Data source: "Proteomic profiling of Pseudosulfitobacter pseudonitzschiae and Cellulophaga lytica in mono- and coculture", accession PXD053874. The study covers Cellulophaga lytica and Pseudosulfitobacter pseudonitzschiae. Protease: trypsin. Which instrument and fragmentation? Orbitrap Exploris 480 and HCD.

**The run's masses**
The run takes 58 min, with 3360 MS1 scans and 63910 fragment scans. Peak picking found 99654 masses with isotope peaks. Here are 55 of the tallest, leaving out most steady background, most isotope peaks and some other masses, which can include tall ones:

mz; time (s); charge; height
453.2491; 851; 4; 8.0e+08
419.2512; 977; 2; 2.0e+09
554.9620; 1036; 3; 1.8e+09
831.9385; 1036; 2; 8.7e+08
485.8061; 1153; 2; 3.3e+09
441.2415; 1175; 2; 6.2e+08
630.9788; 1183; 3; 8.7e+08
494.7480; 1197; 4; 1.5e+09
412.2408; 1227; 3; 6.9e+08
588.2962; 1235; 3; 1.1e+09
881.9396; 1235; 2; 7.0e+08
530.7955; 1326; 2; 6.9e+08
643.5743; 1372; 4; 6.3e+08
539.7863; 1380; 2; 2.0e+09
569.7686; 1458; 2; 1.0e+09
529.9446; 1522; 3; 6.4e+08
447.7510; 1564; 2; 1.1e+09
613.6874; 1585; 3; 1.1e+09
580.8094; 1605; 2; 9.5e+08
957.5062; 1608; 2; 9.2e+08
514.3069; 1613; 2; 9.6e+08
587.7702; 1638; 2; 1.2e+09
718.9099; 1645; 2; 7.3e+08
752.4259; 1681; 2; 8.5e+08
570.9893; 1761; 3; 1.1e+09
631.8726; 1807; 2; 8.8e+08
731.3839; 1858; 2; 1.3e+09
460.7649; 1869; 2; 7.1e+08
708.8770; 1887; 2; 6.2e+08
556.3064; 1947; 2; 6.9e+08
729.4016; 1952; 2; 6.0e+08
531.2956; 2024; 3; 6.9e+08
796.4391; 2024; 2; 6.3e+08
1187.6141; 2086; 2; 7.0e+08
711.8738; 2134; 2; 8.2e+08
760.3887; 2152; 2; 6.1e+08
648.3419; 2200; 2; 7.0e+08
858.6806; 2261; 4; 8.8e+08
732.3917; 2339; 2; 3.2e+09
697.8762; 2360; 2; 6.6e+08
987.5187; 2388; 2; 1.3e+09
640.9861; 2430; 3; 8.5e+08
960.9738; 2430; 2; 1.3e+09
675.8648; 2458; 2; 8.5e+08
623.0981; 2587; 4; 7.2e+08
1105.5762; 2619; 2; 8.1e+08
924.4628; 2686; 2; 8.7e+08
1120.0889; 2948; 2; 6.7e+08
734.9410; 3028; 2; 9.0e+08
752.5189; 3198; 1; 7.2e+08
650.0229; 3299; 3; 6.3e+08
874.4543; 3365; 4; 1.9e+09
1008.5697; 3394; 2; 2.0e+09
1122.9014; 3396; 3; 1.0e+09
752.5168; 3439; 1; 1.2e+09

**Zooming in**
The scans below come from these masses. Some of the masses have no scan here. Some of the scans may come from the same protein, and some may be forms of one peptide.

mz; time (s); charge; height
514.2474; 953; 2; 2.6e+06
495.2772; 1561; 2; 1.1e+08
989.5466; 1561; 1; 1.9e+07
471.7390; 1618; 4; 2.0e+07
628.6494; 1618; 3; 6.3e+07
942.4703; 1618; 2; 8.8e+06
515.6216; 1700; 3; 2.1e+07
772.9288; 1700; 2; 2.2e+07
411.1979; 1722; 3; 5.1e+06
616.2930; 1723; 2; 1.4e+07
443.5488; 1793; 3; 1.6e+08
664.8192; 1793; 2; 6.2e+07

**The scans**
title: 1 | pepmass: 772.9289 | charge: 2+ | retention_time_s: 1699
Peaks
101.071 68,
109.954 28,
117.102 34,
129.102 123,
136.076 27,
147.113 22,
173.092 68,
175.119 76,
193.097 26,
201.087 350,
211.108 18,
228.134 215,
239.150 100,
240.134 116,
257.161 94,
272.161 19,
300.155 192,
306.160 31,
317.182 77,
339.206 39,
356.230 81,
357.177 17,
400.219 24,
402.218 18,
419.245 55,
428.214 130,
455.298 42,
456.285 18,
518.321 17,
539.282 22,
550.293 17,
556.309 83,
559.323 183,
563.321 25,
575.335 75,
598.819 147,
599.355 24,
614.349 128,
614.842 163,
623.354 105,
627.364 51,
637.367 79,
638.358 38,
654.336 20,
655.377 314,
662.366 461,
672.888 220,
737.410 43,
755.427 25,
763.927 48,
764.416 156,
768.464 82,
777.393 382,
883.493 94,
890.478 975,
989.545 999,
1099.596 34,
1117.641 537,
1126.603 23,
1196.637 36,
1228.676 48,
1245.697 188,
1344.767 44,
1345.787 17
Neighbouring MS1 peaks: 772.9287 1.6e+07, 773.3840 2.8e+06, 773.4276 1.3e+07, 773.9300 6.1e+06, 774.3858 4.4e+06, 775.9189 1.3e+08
Sequence: AEVQKVLDSGVLMR (99%)
Protein: Glutamine--scyllo-inositol transaminase (Celly_3038, F0RDB3)
Fragment assignments:
175.12	y1+
306.16	y2+
419.25	y3+
575.34	y5+
662.37	y6+
777.39	y7+
890.48	y8+
989.55	y9+
1117.64	y10+
559.32	y10++
1245.70	y11+
623.35	y11++
1344.77	y12+
672.89	y12++
737.41	y13++
201.09	b2+
300.16	b3+
428.21	b4+
556.31	b5+
655.38	b6+
768.46	b7+
883.49	b8+
1126.60	b11+
402.22	y3-NH3+
1228.68	y11-NH3+
614.35	y11-H2O++
614.84	y11-NH3++
539.28	b5-NH3+
637.37	b6-H2O+
173.09	a2+
272.16	a3+
400.22	a4+
763.93	precursor-H2O++
764.42	precursor-NH3++
228.13	internal VQ
257.16	internal QK
356.23	internal VQK
357.18	internal EVQ
455.30	internal VQKV
456.29	internal KVLD
101.07	immonium Q

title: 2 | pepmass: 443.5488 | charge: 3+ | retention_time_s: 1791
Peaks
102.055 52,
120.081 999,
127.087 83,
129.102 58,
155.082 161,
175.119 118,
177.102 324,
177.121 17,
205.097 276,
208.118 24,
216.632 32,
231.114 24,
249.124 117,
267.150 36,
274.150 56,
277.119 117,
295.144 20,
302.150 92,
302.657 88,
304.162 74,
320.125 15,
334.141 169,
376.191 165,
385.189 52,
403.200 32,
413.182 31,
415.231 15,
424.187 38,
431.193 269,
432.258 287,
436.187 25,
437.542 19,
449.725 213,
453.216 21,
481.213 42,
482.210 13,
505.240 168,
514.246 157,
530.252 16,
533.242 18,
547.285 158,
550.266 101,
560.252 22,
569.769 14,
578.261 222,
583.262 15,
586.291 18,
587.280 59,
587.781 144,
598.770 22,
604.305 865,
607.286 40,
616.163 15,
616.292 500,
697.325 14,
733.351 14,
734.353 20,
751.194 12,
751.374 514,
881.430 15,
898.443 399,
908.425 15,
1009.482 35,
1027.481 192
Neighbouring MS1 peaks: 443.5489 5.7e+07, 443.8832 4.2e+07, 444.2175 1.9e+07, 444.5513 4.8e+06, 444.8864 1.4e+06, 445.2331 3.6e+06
Sequence: PGFEFFGDKER (99%)
Protein: Glutamine--scyllo-inositol transaminase (Celly_3038, F0RDB3)
Fragment assignments:
175.12	y1+
304.16	y2+
432.26	y3+
216.63	y3++
547.29	y4+
604.31	y5+
302.66	y5++
751.37	y6+
376.19	y6++
898.44	y7+
449.73	y7++
1027.48	y8+
514.25	y8++
587.78	y9++
616.29	y10++
155.08	b2+
302.15	b3+
431.19	b4+
578.26	b5+
415.23	y3-NH3+
208.12	y3-NH3++
530.25	y4-NH3+
586.29	y5-H2O+
587.28	y5-NH3+
734.35	y6-NH3+
1009.48	y8-H2O+
505.24	y8-H2O++
607.29	y10-H2O++
413.18	b4-H2O+
560.25	b5-H2O+
127.09	a2+
403.20	a4+
550.27	a5+
437.54	precursor-H2O+++
177.10	internal GF-CO
205.10	internal GF
249.12	internal FE-CO
267.15	internal FF-CO
277.12	internal FE
295.14	internal FF
320.13	internal FGD
334.14	internal GFE
424.19	internal FEF
102.06	immonium E
120.08	immonium F

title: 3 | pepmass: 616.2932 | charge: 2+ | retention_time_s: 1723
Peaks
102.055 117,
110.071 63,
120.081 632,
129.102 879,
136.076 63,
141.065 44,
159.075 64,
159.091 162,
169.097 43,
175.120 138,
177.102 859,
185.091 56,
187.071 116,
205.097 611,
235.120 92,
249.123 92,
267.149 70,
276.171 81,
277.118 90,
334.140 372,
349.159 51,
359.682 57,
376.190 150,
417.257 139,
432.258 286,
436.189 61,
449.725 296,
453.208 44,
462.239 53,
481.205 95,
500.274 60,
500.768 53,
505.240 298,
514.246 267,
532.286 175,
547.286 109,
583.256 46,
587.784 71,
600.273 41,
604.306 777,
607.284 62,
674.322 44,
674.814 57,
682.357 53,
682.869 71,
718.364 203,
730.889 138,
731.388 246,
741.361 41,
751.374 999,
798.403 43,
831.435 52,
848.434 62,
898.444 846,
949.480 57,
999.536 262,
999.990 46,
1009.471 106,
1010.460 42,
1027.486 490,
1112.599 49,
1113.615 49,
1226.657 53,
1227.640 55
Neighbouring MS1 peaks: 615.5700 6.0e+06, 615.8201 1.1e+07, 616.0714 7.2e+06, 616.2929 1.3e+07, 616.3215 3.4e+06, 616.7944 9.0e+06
Compared with scan 2, this peptide measures about 97.05 Da lighter. Recurring here: that scan's y5+, y6+, y6++, y7+, y7++, y8+, y8++ and y9++. Moved by the same mass: that scan's b3+ to 205.10 (b2+ here), b4+ to 334.14 (b3+ here), b5+ to 481.21 (b4+ here).
Sequence: GFEFFGDKER (99%)
Protein: Glutamine--scyllo-inositol transaminase (Celly_3038, F0RDB3)
Fragment assignments:
175.12	y1+
432.26	y3+
547.29	y4+
604.31	y5+
751.37	y6+
376.19	y6++
898.44	y7+
449.73	y7++
1027.49	y8+
514.25	y8++
587.78	y9++
205.10	b2+
334.14	b3+
481.21	b4+
1009.47	y8-H2O+
1010.46	y8-NH3+
505.24	y8-H2O++
177.10	a2+
607.28	precursor-H2O++
249.12	internal FE-CO
277.12	internal FE
102.06	immonium E
120.08	immonium F

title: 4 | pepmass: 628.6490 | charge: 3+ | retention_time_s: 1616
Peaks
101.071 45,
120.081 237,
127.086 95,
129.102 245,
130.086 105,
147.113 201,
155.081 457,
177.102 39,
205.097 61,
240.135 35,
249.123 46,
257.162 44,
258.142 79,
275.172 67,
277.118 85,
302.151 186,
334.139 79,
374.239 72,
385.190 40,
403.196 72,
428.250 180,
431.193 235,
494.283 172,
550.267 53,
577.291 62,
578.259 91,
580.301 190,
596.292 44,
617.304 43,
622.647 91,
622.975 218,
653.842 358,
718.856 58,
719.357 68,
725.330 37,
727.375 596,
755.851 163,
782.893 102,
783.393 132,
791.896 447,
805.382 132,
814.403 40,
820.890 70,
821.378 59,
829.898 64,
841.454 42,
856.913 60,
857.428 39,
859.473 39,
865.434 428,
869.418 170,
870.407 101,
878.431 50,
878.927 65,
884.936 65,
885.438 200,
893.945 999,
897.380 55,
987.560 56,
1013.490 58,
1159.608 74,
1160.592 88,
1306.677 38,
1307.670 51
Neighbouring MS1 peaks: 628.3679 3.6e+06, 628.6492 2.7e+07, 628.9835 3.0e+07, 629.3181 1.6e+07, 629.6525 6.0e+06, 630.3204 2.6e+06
Against scan 2, the neutral mass is about 555.30 Da heavier. Recurring here: that scan's b2+, b3+, b4+ and b5+. Moved by the same mass, divided by the ion's charge: that scan's y2+ to 859.47 (y7+ here), y3+ to 987.56 (y8+ here), y3++ to 494.28 (y8++ here), y5+ to 1159.61 (y10+ here), y5++ to 580.30 (y10++ here).
Sequence: PGFEFFGDKERAEVQK (99%)
Protein: Glutamine--scyllo-inositol transaminase (Celly_3038, F0RDB3)
Fragment assignments:
147.11	y1+
275.17	y2+
374.24	y3+
859.47	y7+
987.56	y8+
494.28	y8++
1159.61	y10+
580.30	y10++
1306.68	y11+
653.84	y11++
727.38	y12++
791.90	y13++
865.43	y14++
577.29	y14+++
893.95	y15++
155.08	b2+
302.15	b3+
431.19	b4+
578.26	b5+
725.33	b6+
897.38	b8+
755.85	b13++
805.38	b14++
869.42	b15++
129.10	y1-H2O+
130.09	y1-NH3+
257.16	y2-H2O+
258.14	y2-NH3+
841.45	y7-H2O+
718.86	y12-NH3++
782.89	y13-H2O++
783.39	y13-NH3++
856.91	y14-NH3++
884.94	y15-H2O++
885.44	y15-NH3++
127.09	a2+
403.20	a4+
550.27	a5+
622.65	precursor-H2O+++
622.98	precursor-NH3+++
177.10	internal GF-CO
205.10	internal GF
249.12	internal FE-CO
277.12	internal FE
334.14	internal GFE
101.07	immonium Q
120.08	immonium F
719.36	y12-NH3++ M+1
1307.67	y11+ M+1

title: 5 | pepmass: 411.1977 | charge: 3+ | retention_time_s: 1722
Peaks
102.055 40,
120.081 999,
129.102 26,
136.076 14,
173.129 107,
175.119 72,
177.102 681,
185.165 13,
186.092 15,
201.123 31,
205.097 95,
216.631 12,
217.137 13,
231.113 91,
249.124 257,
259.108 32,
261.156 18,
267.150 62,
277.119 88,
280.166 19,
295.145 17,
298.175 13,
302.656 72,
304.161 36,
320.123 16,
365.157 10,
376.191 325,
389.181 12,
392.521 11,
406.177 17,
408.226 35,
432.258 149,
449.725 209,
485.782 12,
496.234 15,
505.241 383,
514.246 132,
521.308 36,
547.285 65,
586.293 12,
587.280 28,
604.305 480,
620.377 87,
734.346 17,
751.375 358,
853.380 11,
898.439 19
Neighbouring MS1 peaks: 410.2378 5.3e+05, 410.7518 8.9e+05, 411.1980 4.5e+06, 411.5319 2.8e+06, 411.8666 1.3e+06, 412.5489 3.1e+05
Same neutral mass as scan 3, at another charge and at about the same time. The peaks in common include that scan's y3+, y4+, y5+, y6+, y6++, y7+, y7++ and y8++.
Sequence: GFEFFGDKER (99%)
Protein: Glutamine--scyllo-inositol transaminase (Celly_3038, F0RDB3)
Fragment assignments:
175.12	y1+
304.16	y2+
432.26	y3+
216.63	y3++
547.29	y4+
604.31	y5+
302.66	y5++
751.38	y6+
376.19	y6++
898.44	y7+
449.73	y7++
514.25	y8++
205.10	b2+
586.29	y5-H2O+
587.28	y5-NH3+
734.35	y6-NH3+
505.24	y8-H2O++
177.10	a2+
249.12	internal FE-CO
259.11	internal FE-H2O
267.15	internal FF-CO
277.12	internal FE
295.15	internal FF
320.12	internal FGD
102.06	immonium E
120.08	immonium F

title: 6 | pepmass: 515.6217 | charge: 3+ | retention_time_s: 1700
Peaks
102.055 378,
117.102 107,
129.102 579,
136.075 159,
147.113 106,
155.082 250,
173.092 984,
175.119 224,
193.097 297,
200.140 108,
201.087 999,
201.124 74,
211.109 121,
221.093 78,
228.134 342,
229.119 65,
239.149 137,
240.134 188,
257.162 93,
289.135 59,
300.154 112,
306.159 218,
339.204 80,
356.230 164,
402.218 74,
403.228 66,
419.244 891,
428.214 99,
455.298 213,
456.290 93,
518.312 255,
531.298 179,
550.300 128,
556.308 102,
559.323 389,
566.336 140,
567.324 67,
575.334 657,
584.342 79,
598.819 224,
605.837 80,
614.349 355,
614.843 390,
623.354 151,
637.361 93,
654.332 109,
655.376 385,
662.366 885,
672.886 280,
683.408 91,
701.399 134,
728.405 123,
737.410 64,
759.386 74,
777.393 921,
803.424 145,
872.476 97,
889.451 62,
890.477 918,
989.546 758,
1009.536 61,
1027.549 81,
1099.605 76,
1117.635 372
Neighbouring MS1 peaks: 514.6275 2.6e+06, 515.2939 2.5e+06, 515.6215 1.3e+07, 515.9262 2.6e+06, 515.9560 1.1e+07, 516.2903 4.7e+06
The same neutral mass as scan 1, at another charge and at about the same time. Recurring here: that scan's y7+, y8+, y9+, y10+, y10++, y11++, y12++ and y13++.
Sequence: AEVQKVLDSGVLMR (99%)
Protein: Glutamine--scyllo-inositol transaminase (Celly_3038, F0RDB3)
Fragment assignments:
175.12	y1+
306.16	y2+
419.24	y3+
518.31	y4+
575.33	y5+
662.37	y6+
777.39	y7+
890.48	y8+
989.55	y9+
1117.64	y10+
559.32	y10++
623.35	y11++
672.89	y12++
737.41	y13++
201.09	b2+
300.15	b3+
428.21	b4+
556.31	b5+
655.38	b6+
1027.55	b10+
289.14	y2-NH3+
402.22	y3-NH3+
759.39	y7-H2O+
614.35	y11-H2O++
614.84	y11-NH3++
728.41	y13-H2O++
637.36	b6-H2O+
1009.54	b10-H2O+
173.09	a2+
200.14	internal VQ-CO
201.12	internal EV-CO
211.11	internal EV-H2O
228.13	internal VQ
229.12	internal EV
257.16	internal QK
356.23	internal VQK
455.30	internal VQKV
102.06	immonium E

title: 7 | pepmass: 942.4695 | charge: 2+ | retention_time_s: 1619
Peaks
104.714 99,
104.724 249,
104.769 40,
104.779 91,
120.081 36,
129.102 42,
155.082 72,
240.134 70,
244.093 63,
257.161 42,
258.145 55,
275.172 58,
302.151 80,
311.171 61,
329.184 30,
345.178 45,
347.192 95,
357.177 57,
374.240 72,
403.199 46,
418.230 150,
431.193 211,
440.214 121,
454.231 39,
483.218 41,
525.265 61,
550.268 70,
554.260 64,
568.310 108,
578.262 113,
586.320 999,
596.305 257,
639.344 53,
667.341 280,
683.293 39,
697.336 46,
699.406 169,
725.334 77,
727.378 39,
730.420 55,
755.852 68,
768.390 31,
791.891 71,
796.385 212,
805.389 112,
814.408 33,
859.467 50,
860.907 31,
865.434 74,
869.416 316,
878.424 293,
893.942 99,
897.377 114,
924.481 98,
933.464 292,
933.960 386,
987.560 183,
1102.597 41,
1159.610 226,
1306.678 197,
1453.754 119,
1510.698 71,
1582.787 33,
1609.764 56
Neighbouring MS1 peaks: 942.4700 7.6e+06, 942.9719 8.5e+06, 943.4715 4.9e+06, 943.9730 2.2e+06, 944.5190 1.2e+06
Same neutral mass as scan 4, in a different charge state and at about the same time. Recurring here: scan 4's y7+, y8+, y10+, y11+, y12++, y13++, y14++ and y15++.
Sequence: PGFEFFGDKERAEVQK (99%)
Protein: Glutamine--scyllo-inositol transaminase (Celly_3038, F0RDB3)
Fragment assignments:
275.17	y2+
374.24	y3+
730.42	y6+
859.47	y7+
987.56	y8+
1102.60	y9+
1159.61	y10+
1306.68	y11+
1453.75	y12+
727.38	y12++
1582.79	y13+
791.89	y13++
865.43	y14++
893.94	y15++
155.08	b2+
302.15	b3+
431.19	b4+
578.26	b5+
725.33	b6+
897.38	b8+
1510.70	b13+
755.85	b13++
1609.76	b14+
805.39	b14++
869.42	b15++
129.10	y1-H2O+
257.16	y2-H2O+
258.15	y2-NH3+
796.39	b14-H2O++
860.91	b15-NH3++
403.20	a4+
550.27	a5+
697.34	a6+
933.46	precursor-H2O++
933.96	precursor-NH3++
357.18	internal EVQ
120.08	immonium F

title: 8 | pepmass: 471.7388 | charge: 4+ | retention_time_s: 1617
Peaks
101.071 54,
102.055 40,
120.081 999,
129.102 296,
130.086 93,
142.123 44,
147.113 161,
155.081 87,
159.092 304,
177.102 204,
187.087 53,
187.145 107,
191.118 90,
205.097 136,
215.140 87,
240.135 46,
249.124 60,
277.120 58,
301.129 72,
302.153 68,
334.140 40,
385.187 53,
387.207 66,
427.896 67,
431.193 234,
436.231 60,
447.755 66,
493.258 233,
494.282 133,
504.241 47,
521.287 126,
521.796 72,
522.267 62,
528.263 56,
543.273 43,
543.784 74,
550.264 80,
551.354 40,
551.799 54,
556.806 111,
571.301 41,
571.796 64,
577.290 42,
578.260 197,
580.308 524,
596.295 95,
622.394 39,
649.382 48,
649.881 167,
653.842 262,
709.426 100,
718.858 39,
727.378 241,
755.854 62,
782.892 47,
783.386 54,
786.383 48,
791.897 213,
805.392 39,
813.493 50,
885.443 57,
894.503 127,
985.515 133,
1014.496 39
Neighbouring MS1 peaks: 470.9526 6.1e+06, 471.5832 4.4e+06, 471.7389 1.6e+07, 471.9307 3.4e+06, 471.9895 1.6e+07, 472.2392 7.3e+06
Same neutral mass as scan 4, in a different charge state and at about the same time. Recurring here: that scan's b14++, y1+, y8++, y10++, y11++, y12++, y13++ and y14+++.
Sequence: PGFEFFGDKERAEVQK (99%)
Protein: Glutamine--scyllo-inositol transaminase (Celly_3038, F0RDB3)
Fragment assignments:
147.11	y1+
494.28	y8++
551.80	y9++
580.31	y10++
387.21	y10+++
653.84	y11++
436.23	y11+++
727.38	y12++
791.90	y13++
528.26	y13+++
577.29	y14+++
596.30	y15+++
155.08	b2+
302.15	b3+
431.19	b4+
578.26	b5+
755.85	b13++
504.24	b13+++
805.39	b14++
129.10	y1-H2O+
130.09	y1-NH3+
543.27	y9-NH3++
571.30	y10-H2O++
571.80	y10-NH3++
718.86	y12-NH3++
782.89	y13-H2O++
783.39	y13-NH3++
885.44	y15-NH3++
550.26	a5+
177.10	internal GF-CO
205.10	internal GF
249.12	internal FE-CO
277.12	internal FE
334.14	internal GFE
101.07	immonium Q
102.06	immonium E
120.08	immonium F
Looks chimeric with: GGWAFGQSAYIKK [z=3] - b3+ 301.13, y4+ 551.35, y5+ 622.39, y6+ 709.43, y8+ 894.50

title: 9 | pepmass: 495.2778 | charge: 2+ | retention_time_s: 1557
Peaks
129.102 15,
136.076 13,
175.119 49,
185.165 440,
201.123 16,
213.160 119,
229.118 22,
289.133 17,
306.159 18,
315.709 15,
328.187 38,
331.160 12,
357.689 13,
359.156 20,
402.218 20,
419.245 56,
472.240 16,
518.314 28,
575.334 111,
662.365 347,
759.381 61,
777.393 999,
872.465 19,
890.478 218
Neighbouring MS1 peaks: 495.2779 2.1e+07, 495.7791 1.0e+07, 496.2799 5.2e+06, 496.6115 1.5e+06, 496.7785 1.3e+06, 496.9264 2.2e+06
Against scan 1, this peptide measures about 555.30 Da lighter. Recurring here: scan 1's y1+, y2+, y3+, y5+, y6+, y7+ and y8+. Moved by the same mass: scan 1's b7+ to 213.16 (b2+ here), b8+ to 328.19 (b3+ here).
Sequence: VLDSGVLMR (99%)
Protein: Glutamine--scyllo-inositol transaminase (Celly_3038, F0RDB3)
Fragment assignments:
175.12	y1+
306.16	y2+
419.25	y3+
518.31	y4+
575.33	y5+
662.37	y6+
777.39	y7+
890.48	y8+
213.16	b2+
328.19	b3+
472.24	b5+
289.13	y2-NH3+
402.22	y3-NH3+
759.38	y7-H2O+
872.47	y8-H2O+
185.17	a2+
201.12	internal LD-CO
229.12	internal LD
359.16	internal DSGV

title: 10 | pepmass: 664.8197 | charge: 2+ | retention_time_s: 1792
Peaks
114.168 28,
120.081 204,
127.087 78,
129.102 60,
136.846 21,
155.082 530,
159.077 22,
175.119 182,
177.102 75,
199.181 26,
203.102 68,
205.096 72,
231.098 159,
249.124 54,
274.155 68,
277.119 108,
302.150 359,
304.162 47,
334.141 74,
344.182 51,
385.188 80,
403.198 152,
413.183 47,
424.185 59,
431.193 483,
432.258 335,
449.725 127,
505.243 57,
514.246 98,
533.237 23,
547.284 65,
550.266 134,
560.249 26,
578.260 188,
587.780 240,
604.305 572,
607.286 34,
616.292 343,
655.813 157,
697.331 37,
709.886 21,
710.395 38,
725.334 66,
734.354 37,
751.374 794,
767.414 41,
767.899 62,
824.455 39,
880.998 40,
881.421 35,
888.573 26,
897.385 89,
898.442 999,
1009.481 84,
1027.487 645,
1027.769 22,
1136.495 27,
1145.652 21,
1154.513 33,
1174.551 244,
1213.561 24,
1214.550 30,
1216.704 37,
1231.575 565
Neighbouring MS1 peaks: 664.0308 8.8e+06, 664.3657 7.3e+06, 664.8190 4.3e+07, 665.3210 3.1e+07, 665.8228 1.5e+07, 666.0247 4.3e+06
The same neutral mass as scan 2, at another charge and at about the same time. Shared peaks include scan 2's y5+, y6+, y7+, y7++, y8+, y8++, y9++ and y10++.
Sequence: PGFEFFGDKER (99%)
Protein: Glutamine--scyllo-inositol transaminase (Celly_3038, F0RDB3)
Fragment assignments:
175.12	y1+
304.16	y2+
432.26	y3+
547.28	y4+
604.31	y5+
751.37	y6+
898.44	y7+
449.73	y7++
1027.49	y8+
514.25	y8++
1174.55	y9+
587.78	y9++
1231.58	y10+
616.29	y10++
155.08	b2+
302.15	b3+
431.19	b4+
578.26	b5+
725.33	b6+
897.39	b8+
1154.51	b10+
734.35	y6-NH3+
881.42	y7-NH3+
1009.48	y8-H2O+
505.24	y8-H2O++
1213.56	y10-H2O+
1214.55	y10-NH3+
607.29	y10-H2O++
413.18	b4-H2O+
560.25	b5-H2O+
127.09	a2+
274.16	a3+
403.20	a4+
550.27	a5+
697.33	a6+
655.81	precursor-H2O++
177.10	internal GF-CO
205.10	internal GF
249.12	internal FE-CO
277.12	internal FE
334.14	internal GFE
424.19	internal FEF
120.08	immonium F

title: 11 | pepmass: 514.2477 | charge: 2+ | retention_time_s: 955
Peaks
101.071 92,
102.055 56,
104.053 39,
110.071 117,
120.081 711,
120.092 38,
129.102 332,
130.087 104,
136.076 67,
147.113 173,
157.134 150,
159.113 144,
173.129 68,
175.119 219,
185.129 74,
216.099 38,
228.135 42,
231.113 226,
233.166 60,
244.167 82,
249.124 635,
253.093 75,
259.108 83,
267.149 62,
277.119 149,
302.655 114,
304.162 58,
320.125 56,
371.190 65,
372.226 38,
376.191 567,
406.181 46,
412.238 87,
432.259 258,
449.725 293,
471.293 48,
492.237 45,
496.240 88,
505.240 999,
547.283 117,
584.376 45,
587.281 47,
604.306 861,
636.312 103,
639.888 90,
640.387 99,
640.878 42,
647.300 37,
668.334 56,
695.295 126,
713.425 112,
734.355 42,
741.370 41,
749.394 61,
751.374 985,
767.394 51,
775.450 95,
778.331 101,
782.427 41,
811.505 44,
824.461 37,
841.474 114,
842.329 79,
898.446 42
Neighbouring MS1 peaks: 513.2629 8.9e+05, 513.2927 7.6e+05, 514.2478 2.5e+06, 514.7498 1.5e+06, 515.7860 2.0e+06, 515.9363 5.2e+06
Relative to scan 5, this peptide measures about 204.09 Da lighter. Recurring here: scan 5's y3+, y4+, y5+, y5++, y6+, y6++, y7+ and y7++.
Sequence: EFFGDKER (99%)
Protein: Glutamine--scyllo-inositol transaminase (Celly_3038, F0RDB3)
Fragment assignments:
175.12	y1+
304.16	y2+
432.26	y3+
547.28	y4+
604.31	y5+
302.66	y5++
751.37	y6+
376.19	y6++
898.45	y7+
449.73	y7++
277.12	b2+
587.28	y5-NH3+
734.36	y6-NH3+
259.11	b2-H2O+
406.18	b3-H2O+
102.06	a1+
249.12	a2+
505.24	precursor-H2O++
320.13	internal FGD
120.08	immonium F

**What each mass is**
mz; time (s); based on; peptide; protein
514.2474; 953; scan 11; EFFGDKER; Glutamine--scyllo-inositol transaminase (F0RDB3)
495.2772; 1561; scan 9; VLDSGVLMR; Glutamine--scyllo-inositol transaminase (F0RDB3)
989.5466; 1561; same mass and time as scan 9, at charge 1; VLDSGVLMR; Glutamine--scyllo-inositol transaminase (F0RDB3)
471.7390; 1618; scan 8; PGFEFFGDKERAEVQK; Glutamine--scyllo-inositol transaminase (F0RDB3)
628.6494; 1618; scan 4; PGFEFFGDKERAEVQK; Glutamine--scyllo-inositol transaminase (F0RDB3)
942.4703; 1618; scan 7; PGFEFFGDKERAEVQK; Glutamine--scyllo-inositol transaminase (F0RDB3)
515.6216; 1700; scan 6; AEVQKVLDSGVLMR; Glutamine--scyllo-inositol transaminase (F0RDB3)
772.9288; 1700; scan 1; AEVQKVLDSGVLMR; Glutamine--scyllo-inositol transaminase (F0RDB3)
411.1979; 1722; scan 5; GFEFFGDKER; Glutamine--scyllo-inositol transaminase (F0RDB3)
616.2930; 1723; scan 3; GFEFFGDKER; Glutamine--scyllo-inositol transaminase (F0RDB3)
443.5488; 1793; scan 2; PGFEFFGDKER; Glutamine--scyllo-inositol transaminase (F0RDB3)
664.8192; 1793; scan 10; PGFEFFGDKER; Glutamine--scyllo-inositol transaminase (F0RDB3)

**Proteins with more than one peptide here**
- Scans 1, 2, 3, 4, 5, 6, 7, 8, 9, 10 and 11: 6 peptides of Glutamine--scyllo-inositol transaminase (Celly_3038, F0RDB3). These scans cover residues 2-26 of its 397 residues.